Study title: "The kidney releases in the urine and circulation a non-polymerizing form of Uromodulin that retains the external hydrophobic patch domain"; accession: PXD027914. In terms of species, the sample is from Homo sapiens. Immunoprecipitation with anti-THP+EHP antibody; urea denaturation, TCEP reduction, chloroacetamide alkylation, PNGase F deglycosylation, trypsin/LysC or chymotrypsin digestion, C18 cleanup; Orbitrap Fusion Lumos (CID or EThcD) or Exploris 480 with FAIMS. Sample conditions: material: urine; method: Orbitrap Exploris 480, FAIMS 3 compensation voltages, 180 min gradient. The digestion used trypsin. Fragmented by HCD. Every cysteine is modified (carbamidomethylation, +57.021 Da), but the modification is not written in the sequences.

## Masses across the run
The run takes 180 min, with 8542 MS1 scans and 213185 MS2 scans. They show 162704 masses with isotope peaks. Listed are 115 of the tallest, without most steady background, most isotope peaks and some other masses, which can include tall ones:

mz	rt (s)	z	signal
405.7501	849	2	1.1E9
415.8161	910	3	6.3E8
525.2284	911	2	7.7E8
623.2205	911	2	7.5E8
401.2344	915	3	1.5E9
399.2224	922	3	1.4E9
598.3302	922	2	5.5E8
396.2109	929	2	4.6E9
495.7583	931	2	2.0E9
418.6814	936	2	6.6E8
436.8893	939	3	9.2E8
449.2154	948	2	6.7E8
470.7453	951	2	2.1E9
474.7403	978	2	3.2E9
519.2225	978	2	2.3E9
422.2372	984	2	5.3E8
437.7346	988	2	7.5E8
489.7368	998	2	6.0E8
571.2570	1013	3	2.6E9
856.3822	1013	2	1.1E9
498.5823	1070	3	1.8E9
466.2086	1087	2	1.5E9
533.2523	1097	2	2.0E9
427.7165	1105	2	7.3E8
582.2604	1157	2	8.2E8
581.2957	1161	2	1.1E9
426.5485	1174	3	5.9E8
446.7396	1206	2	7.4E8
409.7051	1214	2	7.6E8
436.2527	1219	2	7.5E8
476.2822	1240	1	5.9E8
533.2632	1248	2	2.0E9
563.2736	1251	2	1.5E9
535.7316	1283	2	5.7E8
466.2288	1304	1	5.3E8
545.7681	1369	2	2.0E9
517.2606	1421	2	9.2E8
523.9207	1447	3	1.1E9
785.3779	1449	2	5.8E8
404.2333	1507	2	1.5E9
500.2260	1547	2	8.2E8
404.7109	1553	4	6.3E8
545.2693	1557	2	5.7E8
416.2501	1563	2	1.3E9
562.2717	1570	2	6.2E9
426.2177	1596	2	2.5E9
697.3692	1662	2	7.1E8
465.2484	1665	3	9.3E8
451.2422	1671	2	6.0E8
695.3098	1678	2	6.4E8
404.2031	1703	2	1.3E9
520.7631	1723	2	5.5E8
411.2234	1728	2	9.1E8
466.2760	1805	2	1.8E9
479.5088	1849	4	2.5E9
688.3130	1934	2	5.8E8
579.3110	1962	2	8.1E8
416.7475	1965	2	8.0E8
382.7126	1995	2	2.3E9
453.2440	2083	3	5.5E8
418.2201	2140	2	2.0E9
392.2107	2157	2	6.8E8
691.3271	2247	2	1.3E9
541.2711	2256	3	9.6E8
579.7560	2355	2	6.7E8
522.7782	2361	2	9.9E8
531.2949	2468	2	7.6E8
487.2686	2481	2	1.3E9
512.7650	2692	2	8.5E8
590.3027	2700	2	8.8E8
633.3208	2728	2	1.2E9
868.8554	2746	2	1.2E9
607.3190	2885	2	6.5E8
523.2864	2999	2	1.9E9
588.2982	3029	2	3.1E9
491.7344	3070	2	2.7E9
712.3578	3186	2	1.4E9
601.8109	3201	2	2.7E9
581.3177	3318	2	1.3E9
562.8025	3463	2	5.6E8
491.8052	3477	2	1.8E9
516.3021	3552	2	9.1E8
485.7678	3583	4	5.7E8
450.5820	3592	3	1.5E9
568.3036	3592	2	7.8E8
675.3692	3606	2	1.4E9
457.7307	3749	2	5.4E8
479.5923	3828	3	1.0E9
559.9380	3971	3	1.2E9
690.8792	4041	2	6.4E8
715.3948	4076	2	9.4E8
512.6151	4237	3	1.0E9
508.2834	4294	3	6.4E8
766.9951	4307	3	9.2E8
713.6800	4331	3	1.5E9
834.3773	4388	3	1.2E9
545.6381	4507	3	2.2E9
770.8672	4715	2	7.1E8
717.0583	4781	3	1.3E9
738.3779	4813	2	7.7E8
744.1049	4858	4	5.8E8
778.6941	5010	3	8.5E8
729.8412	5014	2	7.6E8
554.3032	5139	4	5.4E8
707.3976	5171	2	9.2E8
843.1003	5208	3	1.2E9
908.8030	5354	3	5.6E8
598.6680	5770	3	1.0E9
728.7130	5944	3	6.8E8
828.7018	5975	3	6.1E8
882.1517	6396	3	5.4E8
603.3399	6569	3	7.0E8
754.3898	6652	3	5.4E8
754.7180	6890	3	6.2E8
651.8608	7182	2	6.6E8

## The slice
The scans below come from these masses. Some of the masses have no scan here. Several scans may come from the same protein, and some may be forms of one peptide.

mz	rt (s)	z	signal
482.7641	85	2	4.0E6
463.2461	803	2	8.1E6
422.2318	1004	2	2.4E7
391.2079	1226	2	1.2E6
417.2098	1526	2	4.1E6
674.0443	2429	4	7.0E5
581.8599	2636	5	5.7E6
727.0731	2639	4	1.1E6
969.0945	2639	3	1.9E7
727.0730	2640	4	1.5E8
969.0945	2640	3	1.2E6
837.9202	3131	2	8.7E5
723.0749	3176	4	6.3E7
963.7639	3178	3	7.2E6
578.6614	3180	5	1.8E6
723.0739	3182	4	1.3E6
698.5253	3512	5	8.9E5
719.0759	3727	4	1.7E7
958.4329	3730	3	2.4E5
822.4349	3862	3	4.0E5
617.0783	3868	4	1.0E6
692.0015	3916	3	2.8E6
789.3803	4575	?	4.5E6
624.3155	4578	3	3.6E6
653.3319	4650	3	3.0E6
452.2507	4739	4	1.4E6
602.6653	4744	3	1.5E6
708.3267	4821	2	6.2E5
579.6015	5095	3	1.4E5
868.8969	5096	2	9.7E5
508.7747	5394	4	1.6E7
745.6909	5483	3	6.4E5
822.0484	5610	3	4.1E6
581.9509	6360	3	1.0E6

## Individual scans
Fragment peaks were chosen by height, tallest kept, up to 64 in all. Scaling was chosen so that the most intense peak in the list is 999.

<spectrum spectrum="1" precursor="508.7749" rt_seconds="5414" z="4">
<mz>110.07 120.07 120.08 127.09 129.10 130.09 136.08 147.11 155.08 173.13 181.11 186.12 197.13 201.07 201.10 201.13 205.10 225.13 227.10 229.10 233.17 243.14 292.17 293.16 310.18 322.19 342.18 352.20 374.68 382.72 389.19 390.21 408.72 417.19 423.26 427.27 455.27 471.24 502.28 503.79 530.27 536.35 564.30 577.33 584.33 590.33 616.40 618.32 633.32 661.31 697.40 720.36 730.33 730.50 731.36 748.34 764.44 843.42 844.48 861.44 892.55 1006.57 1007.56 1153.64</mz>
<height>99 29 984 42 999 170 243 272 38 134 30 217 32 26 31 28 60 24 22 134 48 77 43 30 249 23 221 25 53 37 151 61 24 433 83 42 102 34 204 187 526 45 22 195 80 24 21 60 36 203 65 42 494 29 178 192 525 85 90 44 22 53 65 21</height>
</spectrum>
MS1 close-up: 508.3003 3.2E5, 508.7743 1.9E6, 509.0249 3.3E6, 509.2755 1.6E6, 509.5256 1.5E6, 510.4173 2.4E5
Possible peptides:
1. EPAHLMSLFGGKPMIIYK - 99%
Source protein: Gelsolin (GSN, P06396)
What each peak is: 129.10: y1-H2O, 120.08: immonium F, 530.27: b5-H2O, 764.44: y6, 417.19: b4-H2O, 147.11: y1, 310.18: y2, 136.08: immonium Y, 342.18: internal PMI, 186.12: internal GK, 661.31: b6-H2O, 577.33: y10^2, 748.34: b7-H2O, 503.79: y9^2, 130.09: y1-NH3, 229.10: internal PM, 173.13: internal SL-CO, 455.27: internal PMII, 110.07: immonium H, 423.26: y3, 243.14: internal GGK, 205.10: internal FG, 374.68: b7-H2O^2, 1006.57: y9, 536.35: y4, 292.17: y2-H2O, 382.72: y6^2, 201.10: internal PM-CO, 201.13: internal SL, 322.19: internal AHL, 227.10: b2, 1153.64: y10

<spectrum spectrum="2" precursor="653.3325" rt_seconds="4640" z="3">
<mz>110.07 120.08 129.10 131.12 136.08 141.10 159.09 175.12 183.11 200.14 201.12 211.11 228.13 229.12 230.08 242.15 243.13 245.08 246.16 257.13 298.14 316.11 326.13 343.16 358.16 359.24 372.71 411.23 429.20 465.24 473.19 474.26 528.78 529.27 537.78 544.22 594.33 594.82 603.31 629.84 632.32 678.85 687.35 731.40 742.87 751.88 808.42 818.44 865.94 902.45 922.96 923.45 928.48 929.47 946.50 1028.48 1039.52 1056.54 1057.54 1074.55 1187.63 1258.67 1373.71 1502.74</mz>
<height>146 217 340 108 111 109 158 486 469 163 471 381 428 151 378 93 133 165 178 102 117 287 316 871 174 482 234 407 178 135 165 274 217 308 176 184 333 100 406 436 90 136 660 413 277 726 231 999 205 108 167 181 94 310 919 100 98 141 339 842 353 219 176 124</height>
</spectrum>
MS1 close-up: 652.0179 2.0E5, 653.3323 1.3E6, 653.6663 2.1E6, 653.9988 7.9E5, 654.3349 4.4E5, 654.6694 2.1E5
Possible peptides:
1. LNSVGNDLSRKM(ox)AFFSR - 90%
Source protein: Integrin beta-8 (ITGB8, P26012)
What each peak is: 343.16: internal NDL, 687.35: y11^2, 175.12: y1, 629.84: y10^2, 228.13: b2, 211.11: b2-NH3, 1258.67: y10, 528.78: b10^2, 120.08: immonium F, 865.94: y15^2, 1373.71: y11, 922.96: y16^2, 200.14: a2, 1056.54: b10, 678.85: y11-NH3^2, 298.14: b3-NH3, 902.45: y7, 1039.52: b10-NH3

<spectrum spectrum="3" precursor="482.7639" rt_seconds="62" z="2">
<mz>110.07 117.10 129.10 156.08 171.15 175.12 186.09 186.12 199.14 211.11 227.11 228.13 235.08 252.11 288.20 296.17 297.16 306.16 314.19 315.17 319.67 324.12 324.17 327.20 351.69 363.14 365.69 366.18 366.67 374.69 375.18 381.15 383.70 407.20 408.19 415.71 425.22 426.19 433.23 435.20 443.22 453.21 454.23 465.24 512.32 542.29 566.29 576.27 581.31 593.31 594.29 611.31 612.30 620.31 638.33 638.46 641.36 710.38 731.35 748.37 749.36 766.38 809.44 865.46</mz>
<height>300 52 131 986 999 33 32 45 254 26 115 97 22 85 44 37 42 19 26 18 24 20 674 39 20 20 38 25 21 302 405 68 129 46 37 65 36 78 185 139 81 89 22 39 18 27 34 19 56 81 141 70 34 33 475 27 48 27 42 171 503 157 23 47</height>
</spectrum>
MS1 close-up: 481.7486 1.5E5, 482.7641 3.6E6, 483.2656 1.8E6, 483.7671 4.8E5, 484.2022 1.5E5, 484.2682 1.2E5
Possible peptides:
1. VVQGKEPAH - 99%
Source protein: Gelsolin (GSN, P06396)
What each peak is: 171.15: a2, 156.08: y1, 324.17: y3, 749.36: y7-NH3, 638.33: y6, 375.18: y7-NH3^2, 374.69: y7-H2O^2, 110.07: immonium H, 199.14: b2, 433.23: y8^2, 748.37: y7-H2O, 766.38: y7, 435.20: y4-H2O, 383.70: y7^2, 227.11: y2, 228.13: internal VQ, 453.21: y4, 443.22: internal QGKE, 581.31: y5, 641.36: b6, 865.46: y8, 186.12: internal GK, 297.16: internal GKE-H2O, 327.20: b3, 620.31: y6-H2O, 186.09: internal QG, 319.67: y6^2, 809.44: b8, 306.16: y3-H2O, 315.17: internal GKE, 512.32: b5

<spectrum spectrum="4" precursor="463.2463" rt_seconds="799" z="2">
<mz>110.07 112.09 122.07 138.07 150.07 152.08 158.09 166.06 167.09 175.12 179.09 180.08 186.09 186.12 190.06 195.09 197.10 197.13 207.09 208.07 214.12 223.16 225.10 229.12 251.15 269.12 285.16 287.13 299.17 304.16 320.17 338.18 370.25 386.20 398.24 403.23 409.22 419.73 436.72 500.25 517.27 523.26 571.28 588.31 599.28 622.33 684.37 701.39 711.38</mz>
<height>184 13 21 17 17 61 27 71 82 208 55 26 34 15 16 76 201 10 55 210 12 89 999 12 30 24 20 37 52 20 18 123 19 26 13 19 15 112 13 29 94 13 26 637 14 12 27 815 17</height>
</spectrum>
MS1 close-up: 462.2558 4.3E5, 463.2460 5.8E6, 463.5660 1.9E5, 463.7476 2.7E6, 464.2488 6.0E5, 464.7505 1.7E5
Possible peptides:
1. SHIANVER - 99%
Source protein: Gelsolin (GSN, P06396)
What each peak is: 225.10: b2, 701.39: y6, 588.31: y5, 175.12: y1, 197.10: a2, 110.07: immonium H, 338.18: b3, 419.73: y7^2, 517.27: y4, 223.16: internal HI-CO, 207.09: b2-H2O, 299.17: internal IAN, 287.13: y2-NH3, 186.09: internal AN, 251.15: internal HI, 500.25: y4-NH3, 684.37: y6-NH3, 158.09: y1-NH3, 386.20: y3-NH3, 571.28: y5-NH3, 304.16: y2, 285.16: internal ANV, 403.23: y3, 320.17: b3-H2O, 409.22: b4, 186.12: internal NV-CO, 523.26: b5, 398.24: internal IANV, 112.09: immonium R-NH3, 622.33: b6, 214.12: internal NV, 229.12: internal VE

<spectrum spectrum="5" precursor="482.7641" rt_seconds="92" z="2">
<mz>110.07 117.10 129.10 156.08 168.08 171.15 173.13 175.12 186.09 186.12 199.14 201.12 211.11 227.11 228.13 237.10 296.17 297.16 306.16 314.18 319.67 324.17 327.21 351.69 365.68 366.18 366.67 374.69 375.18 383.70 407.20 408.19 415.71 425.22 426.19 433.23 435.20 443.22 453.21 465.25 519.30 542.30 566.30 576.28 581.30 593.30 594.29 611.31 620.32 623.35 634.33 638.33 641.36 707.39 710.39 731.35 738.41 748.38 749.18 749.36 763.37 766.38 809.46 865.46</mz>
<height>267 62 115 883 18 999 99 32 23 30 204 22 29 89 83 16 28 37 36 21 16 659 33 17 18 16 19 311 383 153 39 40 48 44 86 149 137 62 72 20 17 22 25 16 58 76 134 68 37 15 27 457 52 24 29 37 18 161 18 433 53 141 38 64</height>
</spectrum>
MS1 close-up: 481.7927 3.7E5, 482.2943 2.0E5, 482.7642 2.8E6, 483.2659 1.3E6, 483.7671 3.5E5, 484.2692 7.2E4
The same precursor as scan 3. Shared peaks include scan 3's y4, y5, y6, y6^2, y7, y7^2, y8 and y8^2.
Possible peptides:
1. VVQGKEPAH - 99%
Source protein: Gelsolin (GSN, P06396)
What each peak is: 171.15: a2, 156.08: y1, 324.17: y3, 638.33: y6, 749.36: y7-NH3, 375.18: y7-NH3^2, 374.69: y7-H2O^2, 110.07: immonium H, 199.14: b2, 748.38: y7-H2O, 383.70: y7^2, 433.23: y8^2, 766.38: y7, 435.20: y4-H2O, 227.11: y2, 228.13: internal VQ, 453.21: y4, 865.46: y8, 443.22: internal QGKE, 581.30: y5, 641.36: b6, 809.46: b8, 620.32: y6-H2O, 306.16: y3-H2O, 327.21: b3, 186.12: internal GK, 186.09: internal QG, 314.18: internal QGK, 738.41: b7, 319.67: y6^2, 623.35: b6-H2O

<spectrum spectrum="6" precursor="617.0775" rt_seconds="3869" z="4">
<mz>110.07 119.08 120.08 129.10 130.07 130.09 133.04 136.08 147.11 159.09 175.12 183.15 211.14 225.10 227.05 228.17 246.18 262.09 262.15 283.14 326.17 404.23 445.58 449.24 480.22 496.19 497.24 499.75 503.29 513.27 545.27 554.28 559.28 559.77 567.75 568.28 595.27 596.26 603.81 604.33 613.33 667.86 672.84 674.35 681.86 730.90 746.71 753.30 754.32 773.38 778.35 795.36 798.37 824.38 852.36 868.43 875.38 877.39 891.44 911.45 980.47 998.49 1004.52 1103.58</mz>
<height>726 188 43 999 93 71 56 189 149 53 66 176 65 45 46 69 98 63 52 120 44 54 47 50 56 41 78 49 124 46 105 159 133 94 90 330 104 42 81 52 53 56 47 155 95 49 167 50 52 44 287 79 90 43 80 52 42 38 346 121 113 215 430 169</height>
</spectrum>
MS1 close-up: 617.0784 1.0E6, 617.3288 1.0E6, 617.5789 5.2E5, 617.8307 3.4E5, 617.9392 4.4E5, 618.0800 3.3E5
Possible peptides:
1. KVPNREATEISHVLLCN(deam)VTQR - 99%
Source protein: Collectrin (CLTRN, Q9HBJ8)
What each peak is: 110.07: immonium H, 1004.52: y8, 891.44: y7, 778.35: y6, 1103.58: y9, 746.71: y19^3, 503.29: y4, 681.86: b12^2, 228.17: b2, 175.12: y1, 211.14: b2-NH3, 133.04: immonium C(cam), 404.23: y3, 613.33: b11^2, 604.33: b11-H2O^2, 672.84: b12-H2O^2, 513.27: b9^2

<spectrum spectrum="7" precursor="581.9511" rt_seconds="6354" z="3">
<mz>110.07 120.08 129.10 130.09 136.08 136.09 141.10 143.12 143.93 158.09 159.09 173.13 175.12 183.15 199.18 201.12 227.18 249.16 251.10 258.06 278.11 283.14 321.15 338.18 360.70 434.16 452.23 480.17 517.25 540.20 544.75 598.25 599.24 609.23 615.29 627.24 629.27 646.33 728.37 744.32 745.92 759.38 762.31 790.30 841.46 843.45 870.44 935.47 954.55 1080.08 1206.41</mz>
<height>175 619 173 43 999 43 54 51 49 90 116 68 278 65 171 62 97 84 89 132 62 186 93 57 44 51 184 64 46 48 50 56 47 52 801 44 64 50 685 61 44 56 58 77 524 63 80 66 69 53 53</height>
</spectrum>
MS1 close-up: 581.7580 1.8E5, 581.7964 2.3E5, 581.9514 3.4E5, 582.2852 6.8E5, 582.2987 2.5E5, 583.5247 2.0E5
Possible peptides:
1. FYGGDSYIILYNYR - 99%
Source protein: Gelsolin (GSN, P06396)
What each peak is: 136.08: immonium Y, 615.29: y4, 728.37: y5, 120.08: immonium F, 841.46: y6, 175.12: y1, 283.14: a2, 452.23: y3, 199.18: internal II-CO, 227.18: internal II, 321.15: y2-NH3, 158.09: y1-NH3, 251.10: internal SY, 790.30: b7, 954.55: y7, 278.11: internal YN, 762.31: a7, 338.18: y2, 609.23: b6-H2O, 540.20: b5, 599.24: a6, 627.24: b6

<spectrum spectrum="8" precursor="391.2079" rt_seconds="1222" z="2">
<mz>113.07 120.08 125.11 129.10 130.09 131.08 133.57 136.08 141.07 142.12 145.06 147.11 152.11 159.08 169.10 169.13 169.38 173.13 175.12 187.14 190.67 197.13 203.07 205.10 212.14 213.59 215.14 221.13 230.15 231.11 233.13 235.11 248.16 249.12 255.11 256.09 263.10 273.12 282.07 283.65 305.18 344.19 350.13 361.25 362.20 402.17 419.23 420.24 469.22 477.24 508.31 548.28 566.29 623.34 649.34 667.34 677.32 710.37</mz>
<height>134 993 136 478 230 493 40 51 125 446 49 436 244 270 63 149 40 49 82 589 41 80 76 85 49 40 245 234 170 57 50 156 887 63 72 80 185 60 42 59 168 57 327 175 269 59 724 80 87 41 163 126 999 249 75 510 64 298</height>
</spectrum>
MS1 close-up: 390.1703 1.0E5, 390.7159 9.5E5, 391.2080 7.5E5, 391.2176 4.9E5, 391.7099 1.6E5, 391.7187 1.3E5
Possible peptides:
1. ASDFITK - 99%
Source protein: Gelsolin (GSN, P06396)
What each peak is: 120.08: immonium F, 248.16: y2, 131.08: a2, 129.10: y1-H2O, 147.11: y1, 350.13: internal SDF, 710.37: y6, 159.08: b2, 623.34: y5, 130.09: y1-NH3, 361.25: y3, 230.15: y2-H2O, 508.31: y4, 141.07: b2-H2O, 256.09: b3-H2O

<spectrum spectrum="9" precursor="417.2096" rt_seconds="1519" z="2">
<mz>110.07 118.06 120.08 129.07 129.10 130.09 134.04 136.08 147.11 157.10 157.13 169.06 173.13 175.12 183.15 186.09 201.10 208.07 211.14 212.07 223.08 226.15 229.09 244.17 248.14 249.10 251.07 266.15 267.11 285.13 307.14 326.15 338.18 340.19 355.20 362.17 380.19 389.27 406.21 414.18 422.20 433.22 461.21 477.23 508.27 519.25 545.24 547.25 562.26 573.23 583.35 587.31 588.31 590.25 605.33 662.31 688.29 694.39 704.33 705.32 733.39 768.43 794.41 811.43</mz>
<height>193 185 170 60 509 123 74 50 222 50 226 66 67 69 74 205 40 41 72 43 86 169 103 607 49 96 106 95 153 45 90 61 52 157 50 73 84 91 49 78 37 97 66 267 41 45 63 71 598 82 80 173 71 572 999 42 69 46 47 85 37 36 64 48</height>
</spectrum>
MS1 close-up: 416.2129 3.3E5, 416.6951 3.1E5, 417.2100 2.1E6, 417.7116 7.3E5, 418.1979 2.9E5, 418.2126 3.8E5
Possible peptides:
1. NNPLEPK + a sodium ion in place of a proton (+21.982 Da) (site open) - 90%
Source protein: Leukocyte immunoglobulin-like receptor subfamily A member 6 (LILRA6, Q6PI73) (or a close relative)
What each peak is: 605.33: y5, 244.17: y2, 562.26: a5, 590.25: b5, 129.10: y1-H2O, 147.11: y1, 587.31: y5-H2O, 226.15: y2-H2O, 130.09: y1-NH3, 229.09: b2, 573.23: b5-NH3, 362.17: internal PLE(na), 326.15: b3, 212.07: b2-NH3, 508.27: y4, 201.10: a2, 422.20: b4-NH3

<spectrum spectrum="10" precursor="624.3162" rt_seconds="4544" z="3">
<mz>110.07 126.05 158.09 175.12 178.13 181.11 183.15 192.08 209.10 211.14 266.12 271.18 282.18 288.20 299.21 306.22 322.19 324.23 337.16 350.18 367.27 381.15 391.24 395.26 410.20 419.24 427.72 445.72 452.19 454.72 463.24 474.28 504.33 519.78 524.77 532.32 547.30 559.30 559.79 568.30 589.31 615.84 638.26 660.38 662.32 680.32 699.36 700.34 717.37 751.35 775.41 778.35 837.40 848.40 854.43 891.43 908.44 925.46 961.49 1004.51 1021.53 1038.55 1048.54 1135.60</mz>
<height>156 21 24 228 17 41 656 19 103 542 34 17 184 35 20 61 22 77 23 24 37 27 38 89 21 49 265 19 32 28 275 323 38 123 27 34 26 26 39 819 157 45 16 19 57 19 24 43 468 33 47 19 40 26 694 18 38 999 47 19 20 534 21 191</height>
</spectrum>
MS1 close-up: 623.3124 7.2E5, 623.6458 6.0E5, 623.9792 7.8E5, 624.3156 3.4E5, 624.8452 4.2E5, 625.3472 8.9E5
Possible peptides: none found

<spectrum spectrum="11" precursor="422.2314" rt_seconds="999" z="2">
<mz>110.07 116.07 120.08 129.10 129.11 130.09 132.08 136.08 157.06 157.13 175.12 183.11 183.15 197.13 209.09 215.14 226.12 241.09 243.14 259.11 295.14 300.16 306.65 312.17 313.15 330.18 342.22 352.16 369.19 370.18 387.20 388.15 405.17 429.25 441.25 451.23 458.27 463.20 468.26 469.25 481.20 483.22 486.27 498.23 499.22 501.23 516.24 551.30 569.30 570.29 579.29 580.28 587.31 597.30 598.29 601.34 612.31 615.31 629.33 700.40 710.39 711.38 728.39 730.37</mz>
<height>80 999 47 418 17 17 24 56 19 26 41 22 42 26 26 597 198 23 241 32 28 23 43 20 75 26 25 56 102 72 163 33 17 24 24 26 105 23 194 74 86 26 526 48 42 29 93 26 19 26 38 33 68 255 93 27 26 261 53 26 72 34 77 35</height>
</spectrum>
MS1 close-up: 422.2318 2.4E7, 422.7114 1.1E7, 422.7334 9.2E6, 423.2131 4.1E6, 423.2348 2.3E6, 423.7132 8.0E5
Possible peptides:
1. IEGSNKVP - 98%
Source protein: Gelsolin (GSN, P06396)
What each peak is: 116.07: y1, 215.14: y2, 243.14: b2, 387.20: internal GSNK, 728.39: b7, 710.39: b7-H2O, 629.33: b6, 306.65: b6-NH3^2, 730.37: y7, 711.38: b7-NH3, 388.15: internal EGSN, 259.11: internal GSN, 501.23: b5, 601.34: y6, 700.40: a7, 483.22: b5-H2O, 197.13: y2-H2O, 330.18: internal SNK, 612.31: b6-NH3, 342.22: internal NKV, 429.25: internal SNKV, 300.16: b3, 241.09: internal GSN-H2O, 312.17: internal SNK-H2O

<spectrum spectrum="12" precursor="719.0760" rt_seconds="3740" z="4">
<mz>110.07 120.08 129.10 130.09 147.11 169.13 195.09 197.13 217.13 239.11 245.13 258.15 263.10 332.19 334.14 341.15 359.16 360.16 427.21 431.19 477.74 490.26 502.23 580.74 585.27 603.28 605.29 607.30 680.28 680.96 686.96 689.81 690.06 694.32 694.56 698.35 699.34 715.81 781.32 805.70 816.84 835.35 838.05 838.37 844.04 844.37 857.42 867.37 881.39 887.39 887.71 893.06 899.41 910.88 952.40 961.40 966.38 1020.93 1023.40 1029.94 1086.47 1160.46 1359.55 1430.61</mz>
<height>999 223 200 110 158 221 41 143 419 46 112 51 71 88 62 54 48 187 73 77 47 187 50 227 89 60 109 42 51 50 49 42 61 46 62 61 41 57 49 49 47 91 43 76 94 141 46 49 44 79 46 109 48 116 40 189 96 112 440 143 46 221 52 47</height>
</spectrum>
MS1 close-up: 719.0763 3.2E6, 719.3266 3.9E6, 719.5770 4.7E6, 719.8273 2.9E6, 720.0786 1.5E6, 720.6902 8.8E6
Possible peptides:
1. VPFDAATLHTSTAMAAQHGMDDDGTGQK - 99%
Source protein: Gelsolin (GSN, P06396)
What each peak is: 110.07: immonium H, 1023.40: y10, 217.13: internal PF-CO, 580.74: y11^2, 120.08: immonium F, 1160.46: y11, 169.13: a2, 129.10: y1-H2O, 961.40: y19^2, 360.16: internal PFD, 490.26: y5, 147.11: y1, 197.13: b2, 1029.94: y20^2, 910.88: y18^2, 245.13: internal PF, 1020.93: y20-H2O^2, 130.09: y1-NH3, 893.06: y26^3, 605.29: y6, 966.38: y9, 844.04: y25^3, 835.35: y8, 332.19: y3, 431.19: internal PFDA, 263.10: internal FD, 334.14: internal FDA, 603.28: internal PFDAAT, 715.81: y14^2, 1359.55: y13, 680.28: y13^2, 258.15: y2-NH3, 502.23: internal PFDAA, 805.70: y24^3, 867.37: y17^2, 781.32: y15^2, 686.96: y20^3, 359.16: internal DAAT, 816.84: y16^2, 1430.61: y14, 857.42: b17^2, 239.11: internal HT, 1086.47: y21^2, 195.09: internal HG, 952.40: y19-H2O^2

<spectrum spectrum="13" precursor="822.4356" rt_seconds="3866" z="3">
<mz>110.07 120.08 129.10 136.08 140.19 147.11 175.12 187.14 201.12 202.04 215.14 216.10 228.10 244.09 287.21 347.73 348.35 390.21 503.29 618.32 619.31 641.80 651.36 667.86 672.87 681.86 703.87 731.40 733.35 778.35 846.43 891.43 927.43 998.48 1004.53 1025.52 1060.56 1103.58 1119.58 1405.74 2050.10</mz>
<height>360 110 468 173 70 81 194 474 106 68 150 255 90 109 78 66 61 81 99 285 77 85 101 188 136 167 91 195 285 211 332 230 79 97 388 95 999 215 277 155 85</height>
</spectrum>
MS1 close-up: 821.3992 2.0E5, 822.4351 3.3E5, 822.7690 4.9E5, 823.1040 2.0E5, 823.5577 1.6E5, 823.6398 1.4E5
Same neutral mass as scan 6, in a different charge state and at about the same time. The peaks in common include that scan's b12^2, y1, y4, y6, y7, y8 and y9.
Possible peptides:
1. KVPNREATEISHVLLCN(deam)VTQR - 85%
Source protein: Collectrin (CLTRN, Q9HBJ8)
What each peak is: 1004.53: y8, 110.07: immonium H, 618.32: y5, 1119.58: y19^2, 891.43: y7, 1103.58: y9, 778.35: y6, 731.40: b13^2, 175.12: y1, 681.86: b12^2, 503.29: y4

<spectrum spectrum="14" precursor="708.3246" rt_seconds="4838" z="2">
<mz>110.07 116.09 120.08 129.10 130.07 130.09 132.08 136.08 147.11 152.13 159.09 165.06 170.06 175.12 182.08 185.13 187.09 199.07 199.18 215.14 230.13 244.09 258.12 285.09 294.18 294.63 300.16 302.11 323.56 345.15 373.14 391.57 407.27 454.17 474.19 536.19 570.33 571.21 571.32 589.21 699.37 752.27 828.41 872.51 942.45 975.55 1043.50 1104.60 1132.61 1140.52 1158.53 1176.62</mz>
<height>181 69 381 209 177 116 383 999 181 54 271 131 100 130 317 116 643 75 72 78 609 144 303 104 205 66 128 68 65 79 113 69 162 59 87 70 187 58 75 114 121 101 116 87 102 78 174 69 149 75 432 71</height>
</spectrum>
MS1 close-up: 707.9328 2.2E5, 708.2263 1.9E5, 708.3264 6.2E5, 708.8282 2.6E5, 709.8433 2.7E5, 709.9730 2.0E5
Possible peptides:
1. AWDTNEEYLFK - 99%
Source protein: Collectrin (CLTRN, Q9HBJ8)
What each peak is: 136.08: immonium Y, 230.13: a2, 1158.53: y9, 120.08: immonium F, 258.12: b2, 159.09: immonium W, 129.10: y1-H2O, 294.18: y2, 570.33: y4, 147.11: y1, 1043.50: y8, 407.27: y3, 244.09: internal NE, 699.37: y5, 828.41: y6, 130.09: y1-NH3, 373.14: b3, 942.45: y7, 474.19: internal TNEE, 1140.52: y9-H2O, 302.11: internal WD, 571.21: b5-NH3

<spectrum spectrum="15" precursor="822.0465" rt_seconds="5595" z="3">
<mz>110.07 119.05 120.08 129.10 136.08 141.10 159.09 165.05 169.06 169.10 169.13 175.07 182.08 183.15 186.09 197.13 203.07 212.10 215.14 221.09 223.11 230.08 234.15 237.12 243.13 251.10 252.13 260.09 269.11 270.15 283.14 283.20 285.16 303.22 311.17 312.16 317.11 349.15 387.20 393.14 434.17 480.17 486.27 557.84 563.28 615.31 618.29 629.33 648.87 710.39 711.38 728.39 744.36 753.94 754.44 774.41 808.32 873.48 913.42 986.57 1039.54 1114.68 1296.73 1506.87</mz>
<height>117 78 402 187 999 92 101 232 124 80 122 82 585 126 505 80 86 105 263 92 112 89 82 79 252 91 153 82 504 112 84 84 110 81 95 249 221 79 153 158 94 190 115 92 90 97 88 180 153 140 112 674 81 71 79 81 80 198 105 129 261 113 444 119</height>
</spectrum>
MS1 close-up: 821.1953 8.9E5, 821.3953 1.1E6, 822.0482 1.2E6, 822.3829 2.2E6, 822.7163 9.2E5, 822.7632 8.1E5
Against scan 11, the neutral mass is about 1620.67 Da heavier. The peaks in common include that scan's b2, b6 and b7.
Possible peptides:
1. IEGSNKVPVDPATYGQFYGGDSY - 90%
Source protein: Gelsolin (GSN, P06396)
What each peak is: 136.08: immonium Y, 728.39: b7, 182.08: y1, 186.09: internal GQ, 269.11: y2, 120.08: immonium F, 215.14: a2, 1039.54: b10, 243.13: b2, 312.16: internal PVD, 317.11: internal GGDS, 480.17: y5-H2O, 629.33: b6, 393.14: internal YGGD, 252.13: internal PAT-H2O, 387.20: internal GSNK, 710.39: b7-H2O, 169.13: internal VP-CO, 270.15: internal PAT, 141.10: internal PA-CO, 221.09: internal YG, 251.10: y2-H2O, 230.08: internal GGD, 618.29: internal PATYGQ, 203.07: internal DS, 175.07: internal DS-CO, 260.09: internal GDS, 169.10: internal PA, 197.13: internal VP, 349.15: internal YGQ

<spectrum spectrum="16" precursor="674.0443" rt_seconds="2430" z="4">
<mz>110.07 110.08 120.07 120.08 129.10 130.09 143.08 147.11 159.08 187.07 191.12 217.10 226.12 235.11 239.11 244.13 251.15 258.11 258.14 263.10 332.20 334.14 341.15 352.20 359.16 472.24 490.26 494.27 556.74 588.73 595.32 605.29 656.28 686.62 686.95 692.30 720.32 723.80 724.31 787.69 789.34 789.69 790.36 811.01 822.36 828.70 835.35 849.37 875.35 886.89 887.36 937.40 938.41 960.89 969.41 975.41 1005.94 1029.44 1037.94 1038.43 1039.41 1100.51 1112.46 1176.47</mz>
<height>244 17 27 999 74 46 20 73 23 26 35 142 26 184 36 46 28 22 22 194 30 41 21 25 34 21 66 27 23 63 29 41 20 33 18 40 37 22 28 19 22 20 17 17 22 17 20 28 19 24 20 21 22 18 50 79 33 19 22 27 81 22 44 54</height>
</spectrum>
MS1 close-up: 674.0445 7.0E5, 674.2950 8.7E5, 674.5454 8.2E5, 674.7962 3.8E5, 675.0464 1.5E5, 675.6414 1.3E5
Compared with scan 12, the neutral mass is about 180.13 Da lighter. Shared peaks include scan 12's y1, y3, y5, y6 and y8.
Possible peptides:
1. FDAATLHTSTAMAAQHGM(ox)DDDGTGQK - 99%
Source protein: Gelsolin (GSN, P06396)
What each peak is: 120.08: immonium F, 110.07: immonium H, 263.10: b2, 235.11: a2, 1039.41: y10, 975.41: y10-CH4SO, 129.10: y1-H2O, 147.11: y1, 490.26: y5, 588.73: y11^2, 1176.47: y11, 969.41: y19^2, 244.13: internal AAT, 130.09: y1-NH3, 1112.46: y11-CH4SO, 334.14: b3, 605.29: y6, 692.30: y20^3, 720.32: y7, 239.11: internal HT, 359.16: internal DAAT, 1005.94: y20-CH4SO^2, 332.20: y3, 849.37: y25^3, 251.15: internal LH, 187.07: internal DA, 226.12: internal AAT-H2O, 352.20: internal TLH, 159.08: internal GT, 1037.94: y20^2, 258.11: internal DAA, 723.80: y14^2, 258.14: y2-NH3, 937.40: y19-CH4SO^2, 472.24: y5-H2O, 143.08: internal AA, 835.35: y8, 875.35: y17^2, 1029.44: y20-NH3^2, 960.89: y19-NH3^2, 811.01: y24^3

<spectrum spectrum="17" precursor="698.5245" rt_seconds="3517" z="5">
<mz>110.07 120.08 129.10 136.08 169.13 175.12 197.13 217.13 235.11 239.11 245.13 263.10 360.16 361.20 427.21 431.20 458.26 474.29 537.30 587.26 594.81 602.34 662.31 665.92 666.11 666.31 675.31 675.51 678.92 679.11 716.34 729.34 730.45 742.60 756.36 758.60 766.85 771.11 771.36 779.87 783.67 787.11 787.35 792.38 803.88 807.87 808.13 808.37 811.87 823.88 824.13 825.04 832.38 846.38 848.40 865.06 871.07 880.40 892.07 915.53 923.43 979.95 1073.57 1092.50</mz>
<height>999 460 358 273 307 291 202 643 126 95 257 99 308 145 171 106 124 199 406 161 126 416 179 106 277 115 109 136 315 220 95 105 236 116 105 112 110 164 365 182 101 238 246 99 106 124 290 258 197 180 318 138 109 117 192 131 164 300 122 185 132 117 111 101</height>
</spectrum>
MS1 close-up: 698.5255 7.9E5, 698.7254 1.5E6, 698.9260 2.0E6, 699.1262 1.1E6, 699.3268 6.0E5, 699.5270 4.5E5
Possible peptides:
1. VPFDAATLHTSTAM(ox)AAQHGM(ox)DDDGTGQKQIWR - 90%
Source protein: Gelsolin (GSN, P06396)
What each peak is: 110.07: immonium H, 217.13: internal PF-CO, 120.08: immonium F, 602.34: y4, 537.30: y9^2, 360.16: internal PFD, 169.13: a2, 880.40: y15^2, 175.12: y1, 245.13: internal PF, 730.45: y5, 197.13: b2, 474.29: y3, 811.87: y14^2, 848.40: y15-CH4SO^2, 915.53: y7, 779.87: y14-CH4SO^2, 587.26: y15^3, 361.20: y2, 594.81: y10^2, 235.11: internal FD-CO, 458.26: y7^2, 892.07: y24^3, 846.38: y23^3, 979.95: y17^2, 1073.57: y9, 431.20: internal PFDA, 783.67: y21^3, 263.10: internal FD, 792.38: b16-H2O^2, 239.11: internal HT

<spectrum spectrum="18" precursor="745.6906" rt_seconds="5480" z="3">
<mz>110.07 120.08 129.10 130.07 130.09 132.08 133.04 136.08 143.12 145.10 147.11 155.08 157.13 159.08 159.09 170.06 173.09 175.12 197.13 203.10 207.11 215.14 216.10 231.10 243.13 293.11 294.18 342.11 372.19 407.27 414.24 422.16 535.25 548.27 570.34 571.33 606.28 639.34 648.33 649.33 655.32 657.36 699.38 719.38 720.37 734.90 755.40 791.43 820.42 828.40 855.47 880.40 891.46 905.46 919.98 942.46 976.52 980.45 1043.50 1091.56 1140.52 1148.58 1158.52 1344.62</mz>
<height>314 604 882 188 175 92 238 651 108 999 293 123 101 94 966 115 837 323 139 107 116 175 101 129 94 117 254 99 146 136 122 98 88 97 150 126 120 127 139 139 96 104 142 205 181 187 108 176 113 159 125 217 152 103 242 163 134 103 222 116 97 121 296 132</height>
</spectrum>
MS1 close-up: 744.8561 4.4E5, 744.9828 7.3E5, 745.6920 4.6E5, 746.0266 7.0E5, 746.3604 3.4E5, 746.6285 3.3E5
Against scan 14, this peptide measures about 819.42 Da heavier. Recurring here: that scan's y2, y3, y4, y5, y6, y7, y8 and y9.
Possible peptides:
1. TALGDKAYAWDTNEEYLFK - 99%
Source protein: Collectrin (CLTRN, Q9HBJ8)
What each peak is: 145.10: a2, 159.09: immonium W, 129.10: y1-H2O, 173.09: b2, 136.08: immonium Y, 120.08: immonium F, 1158.52: y9, 147.11: y1, 294.18: y2, 1043.50: y8, 130.09: y1-NH3, 942.46: y7, 828.40: y6, 891.46: b9, 570.34: y4, 372.19: internal GDKA, 699.38: y5, 407.27: y3, 1344.62: y10, 639.34: b7-H2O, 155.08: b2-H2O, 293.11: internal EY, 820.42: b8, 657.36: b7, 216.10: internal TN, 1140.52: y9-H2O

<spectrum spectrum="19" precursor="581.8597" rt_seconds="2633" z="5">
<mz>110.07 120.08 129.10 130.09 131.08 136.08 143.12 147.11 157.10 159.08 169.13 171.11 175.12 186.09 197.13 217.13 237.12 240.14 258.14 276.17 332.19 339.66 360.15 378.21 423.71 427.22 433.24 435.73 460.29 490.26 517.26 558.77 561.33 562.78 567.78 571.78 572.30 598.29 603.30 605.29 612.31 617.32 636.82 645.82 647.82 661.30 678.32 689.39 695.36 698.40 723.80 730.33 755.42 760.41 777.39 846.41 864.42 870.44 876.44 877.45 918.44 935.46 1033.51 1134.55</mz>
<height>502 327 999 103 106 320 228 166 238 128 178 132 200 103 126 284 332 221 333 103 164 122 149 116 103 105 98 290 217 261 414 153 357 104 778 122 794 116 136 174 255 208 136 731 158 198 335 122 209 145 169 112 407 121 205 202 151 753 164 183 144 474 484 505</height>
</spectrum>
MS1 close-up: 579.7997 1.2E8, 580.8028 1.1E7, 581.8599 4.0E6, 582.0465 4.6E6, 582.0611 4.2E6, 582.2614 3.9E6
Relative to scan 12, this peptide measures about 31.99 Da heavier. Shared peaks include that scan's b2, y1, y3, y5 and y6.
Possible peptides:
1. VPFDAATLHTSTAM(ox)AAQHGM(ox)DDDGTGQK - 90%
Source protein: Gelsolin (GSN, P06396)
What each peak is: 129.10: y1-H2O, 110.07: immonium H, 258.14: y2-NH3, 237.12: y5-NH3^2, 120.08: immonium F, 490.26: y5, 612.31: b12-H2O^2, 169.13: a2, 605.29: y6, 723.80: y14^2, 147.11: y1, 332.19: y3, 647.82: b13-H2O^2, 197.13: b2, 130.09: y1-NH3, 433.24: y4

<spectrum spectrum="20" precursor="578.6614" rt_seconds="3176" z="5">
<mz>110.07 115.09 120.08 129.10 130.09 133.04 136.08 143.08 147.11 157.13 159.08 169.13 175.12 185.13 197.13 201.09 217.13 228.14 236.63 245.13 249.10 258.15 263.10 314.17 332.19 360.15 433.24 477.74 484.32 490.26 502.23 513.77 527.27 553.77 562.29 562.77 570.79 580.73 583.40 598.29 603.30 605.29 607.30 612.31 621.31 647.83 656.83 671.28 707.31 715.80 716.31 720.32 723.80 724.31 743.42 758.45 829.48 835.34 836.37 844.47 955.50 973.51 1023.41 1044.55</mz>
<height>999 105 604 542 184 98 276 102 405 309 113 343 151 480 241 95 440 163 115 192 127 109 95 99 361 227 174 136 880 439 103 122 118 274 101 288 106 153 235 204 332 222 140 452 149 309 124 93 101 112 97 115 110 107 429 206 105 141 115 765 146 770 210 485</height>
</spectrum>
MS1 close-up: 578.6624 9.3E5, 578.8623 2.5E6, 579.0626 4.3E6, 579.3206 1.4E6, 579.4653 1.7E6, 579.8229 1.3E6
Relative to scan 19, the neutral mass is about 15.99 Da lighter. Recurring here: scan 19's b2, y1, y3, y4, y5 and y6. Shifted by that mass, divided by the ion's charge: scan 19's y14^2 to 715.80.
Possible peptides:
1. VPFDAATLHTSTAM(ox)AAQHGMDDDGTGQK - 98%
Source protein: Gelsolin (GSN, P06396)
What each peak is: 110.07: immonium H, 120.08: immonium F, 129.10: y1-H2O, 612.31: b12-H2O^2, 490.26: y5, 147.11: y1, 332.19: y3, 169.13: a2, 647.83: b13-H2O^2, 197.13: b2, 360.15: internal PFD, 605.29: y6, 1023.41: y10, 130.09: y1-NH3, 433.24: y4, 580.73: y11^2, 621.31: b12^2, 835.34: y8, 656.83: b13^2, 527.27: b10^2, 236.63: y5-H2O^2, 720.32: y7, 715.80: y14^2, 258.15: y2-NH3, 570.79: b11^2, 502.23: internal PFDAA, 671.28: y13-H2O^2

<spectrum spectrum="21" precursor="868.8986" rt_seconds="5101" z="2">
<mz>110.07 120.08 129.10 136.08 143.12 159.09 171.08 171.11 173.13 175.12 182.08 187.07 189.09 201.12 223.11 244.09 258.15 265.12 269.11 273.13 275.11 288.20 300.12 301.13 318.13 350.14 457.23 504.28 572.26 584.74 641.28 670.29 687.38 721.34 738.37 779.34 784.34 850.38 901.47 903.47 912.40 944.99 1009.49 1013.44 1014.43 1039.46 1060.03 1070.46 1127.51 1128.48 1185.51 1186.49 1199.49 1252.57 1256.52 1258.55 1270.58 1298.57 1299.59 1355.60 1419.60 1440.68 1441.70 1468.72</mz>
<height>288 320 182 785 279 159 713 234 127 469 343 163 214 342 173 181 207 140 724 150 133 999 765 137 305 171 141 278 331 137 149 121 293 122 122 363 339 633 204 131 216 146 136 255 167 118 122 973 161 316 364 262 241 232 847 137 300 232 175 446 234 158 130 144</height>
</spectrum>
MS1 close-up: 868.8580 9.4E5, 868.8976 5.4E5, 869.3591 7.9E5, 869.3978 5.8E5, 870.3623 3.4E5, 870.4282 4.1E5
Possible peptides:
1. NWRDPDQTDGLGLSY - 99%
Source protein: Gelsolin (GSN, P06396)
What each peak is: 136.08: immonium Y, 269.11: y2, 1355.60: b12, 1185.51: b10, 182.08: y1, 784.34: b6, 572.26: b4, 1128.48: b9, 1270.58: a11, 1013.44: b8, 1298.57: b11, 912.40: b7, 258.15: internal GLS, 159.09: immonium W, 273.13: a2, 641.28: b11-NH3^2, 457.23: b3, 301.13: b2, 584.74: b10-NH3^2

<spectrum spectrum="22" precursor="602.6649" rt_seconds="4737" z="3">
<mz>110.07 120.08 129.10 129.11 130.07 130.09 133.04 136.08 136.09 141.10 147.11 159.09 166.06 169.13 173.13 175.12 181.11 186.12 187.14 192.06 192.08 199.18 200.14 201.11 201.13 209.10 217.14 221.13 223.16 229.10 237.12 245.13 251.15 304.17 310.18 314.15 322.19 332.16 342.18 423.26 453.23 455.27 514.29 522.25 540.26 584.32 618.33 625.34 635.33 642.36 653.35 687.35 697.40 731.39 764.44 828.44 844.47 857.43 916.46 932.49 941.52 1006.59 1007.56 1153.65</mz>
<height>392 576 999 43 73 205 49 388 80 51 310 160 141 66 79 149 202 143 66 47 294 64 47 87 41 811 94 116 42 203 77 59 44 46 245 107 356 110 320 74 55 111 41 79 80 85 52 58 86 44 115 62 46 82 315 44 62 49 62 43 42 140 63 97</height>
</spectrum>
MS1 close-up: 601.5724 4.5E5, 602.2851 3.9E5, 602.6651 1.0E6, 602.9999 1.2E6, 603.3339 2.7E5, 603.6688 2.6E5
Against scan 1, the neutral mass is about 226.10 Da lighter. Recurring here: scan 1's y1, y2, y3, y6, y9 and y10.
Possible peptides:
1. AHLMSLFGGKPMIIYK - 99%
Source protein: Gelsolin (GSN, P06396)
What each peak is: 129.10: y1-H2O, 209.10: b2, 120.08: immonium F, 110.07: immonium H, 136.08: immonium Y, 322.19: b3, 342.18: internal PMI, 764.44: y6, 147.11: y1, 310.18: y2, 130.09: y1-NH3, 229.10: internal PM, 181.11: a2, 186.12: internal GK, 1006.59: y9, 653.35: b6, 455.27: internal PMII, 332.16: internal LMS, 314.15: internal LMS-H2O, 1153.65: y10, 217.14: internal LM-CO, 201.11: internal PM-CO, 635.33: b6-H2O, 540.26: b5, 522.25: b5-H2O, 423.26: y3, 245.13: internal LM, 453.23: b4, 618.33: internal PMIIY, 857.43: b8, 304.17: b3-H2O, 251.15: internal HL, 223.16: internal HL-CO

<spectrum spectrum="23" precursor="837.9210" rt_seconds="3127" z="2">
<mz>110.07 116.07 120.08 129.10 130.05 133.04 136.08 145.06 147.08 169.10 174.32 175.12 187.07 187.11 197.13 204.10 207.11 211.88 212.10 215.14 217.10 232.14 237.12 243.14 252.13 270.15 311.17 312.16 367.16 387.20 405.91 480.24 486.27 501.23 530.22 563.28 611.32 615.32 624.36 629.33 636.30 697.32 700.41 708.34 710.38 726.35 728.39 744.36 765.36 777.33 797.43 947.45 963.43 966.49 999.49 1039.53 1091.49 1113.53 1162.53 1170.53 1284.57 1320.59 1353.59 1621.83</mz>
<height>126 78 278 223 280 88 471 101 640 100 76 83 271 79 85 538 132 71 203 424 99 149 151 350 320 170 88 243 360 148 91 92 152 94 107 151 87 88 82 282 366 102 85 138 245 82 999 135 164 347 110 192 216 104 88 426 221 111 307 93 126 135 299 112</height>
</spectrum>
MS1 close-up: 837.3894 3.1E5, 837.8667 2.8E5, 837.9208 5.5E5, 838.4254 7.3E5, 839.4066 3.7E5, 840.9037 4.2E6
Compared with scan 15, the neutral mass is about 789.29 Da lighter. The peaks in common include scan 15's b2, b6, b7 and b10.
Possible peptides:
1. IEGSNKVPVDPATYGQ - 99%
Source protein: Gelsolin (GSN, P06396)
What each peak is: 728.39: b7, 147.08: y1, 204.10: y2, 136.08: immonium Y, 1039.53: b10, 215.14: a2, 636.30: y6, 367.16: y3, 243.14: b2, 252.13: internal PAT-H2O, 629.33: b6, 130.05: y1-NH3, 187.07: y2-NH3, 710.38: b7-H2O, 312.16: internal PVD, 947.45: y9, 270.15: internal PAT, 387.20: internal GSNK, 708.34: y14-NH3^2, 145.06: internal GS, 169.10: internal PA, 501.23: b5, 480.24: internal PVDPA, 611.32: b6-H2O, 197.13: internal VP

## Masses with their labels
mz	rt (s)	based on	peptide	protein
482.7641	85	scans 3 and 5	VVQGKEPAH	GSN
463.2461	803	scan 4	SHIANVER	GSN
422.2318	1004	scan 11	IEGSNKVP	GSN
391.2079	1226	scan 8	ASDFITK	GSN
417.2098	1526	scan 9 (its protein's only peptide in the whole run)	NNPLEPK + a sodium ion in place of a proton (+21.982 Da) (site open)	LILRA6 (or a close relative) (rests on one peptide)
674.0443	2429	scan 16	FDAATLHTSTAMAAQHGM(ox)DDDGTGQK	GSN
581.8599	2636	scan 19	VPFDAATLHTSTAM(ox)AAQHGM(ox)DDDGTGQK	GSN
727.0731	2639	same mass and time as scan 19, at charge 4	VPFDAATLHTSTAM(ox)AAQHGM(ox)DDDGTGQK	GSN
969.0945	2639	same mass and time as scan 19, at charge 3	VPFDAATLHTSTAM(ox)AAQHGM(ox)DDDGTGQK	GSN
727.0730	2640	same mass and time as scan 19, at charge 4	VPFDAATLHTSTAM(ox)AAQHGM(ox)DDDGTGQK	GSN
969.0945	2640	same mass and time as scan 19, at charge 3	VPFDAATLHTSTAM(ox)AAQHGM(ox)DDDGTGQK	GSN
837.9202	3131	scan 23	IEGSNKVPVDPATYGQ	GSN
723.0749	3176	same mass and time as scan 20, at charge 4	VPFDAATLHTSTAM(ox)AAQHGMDDDGTGQK	GSN
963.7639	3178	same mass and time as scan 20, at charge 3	VPFDAATLHTSTAM(ox)AAQHGMDDDGTGQK	GSN
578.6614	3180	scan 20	VPFDAATLHTSTAM(ox)AAQHGMDDDGTGQK	GSN
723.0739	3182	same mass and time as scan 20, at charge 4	VPFDAATLHTSTAM(ox)AAQHGMDDDGTGQK	GSN
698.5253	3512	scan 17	VPFDAATLHTSTAM(ox)AAQHGM(ox)DDDGTGQKQIWR	GSN
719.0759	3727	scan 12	VPFDAATLHTSTAMAAQHGMDDDGTGQK	GSN
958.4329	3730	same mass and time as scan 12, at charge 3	VPFDAATLHTSTAMAAQHGMDDDGTGQK	GSN
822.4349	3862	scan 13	KVPNREATEISHVLLCN(deam)VTQR	CLTRN
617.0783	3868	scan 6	KVPNREATEISHVLLCN(deam)VTQR	CLTRN
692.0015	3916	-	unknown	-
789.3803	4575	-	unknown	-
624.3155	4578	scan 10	unknown	-
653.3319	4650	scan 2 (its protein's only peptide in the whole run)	LNSVGNDLSRKM(ox)AFFSR	ITGB8 (rests on one peptide)
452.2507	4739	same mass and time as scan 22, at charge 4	AHLMSLFGGKPMIIYK	GSN
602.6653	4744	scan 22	AHLMSLFGGKPMIIYK	GSN
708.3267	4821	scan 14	AWDTNEEYLFK	CLTRN
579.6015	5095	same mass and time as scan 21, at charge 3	NWRDPDQTDGLGLSY	GSN
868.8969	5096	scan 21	NWRDPDQTDGLGLSY	GSN
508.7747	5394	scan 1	EPAHLMSLFGGKPMIIYK	GSN
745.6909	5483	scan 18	TALGDKAYAWDTNEEYLFK	CLTRN
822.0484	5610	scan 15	IEGSNKVPVDPATYGQFYGGDSY	GSN
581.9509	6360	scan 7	FYGGDSYIILYNYR	GSN

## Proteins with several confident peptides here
- Scans 1, 3, 4, 5, 7, 8, 11, 12, 15, 16, 17, 19, 20, 21, 22 and 23: 13 peptides of Gelsolin (GSN, P06396). These scans cover residues 362-368, 395-409, 412-481 and 526-548 of its 782 residues.
- Scans 6, 13, 14 and 18: 3 peptides of Collectrin (CLTRN, Q9HBJ8). These scans cover residues 33-51 and 60-80 of its 222 residues.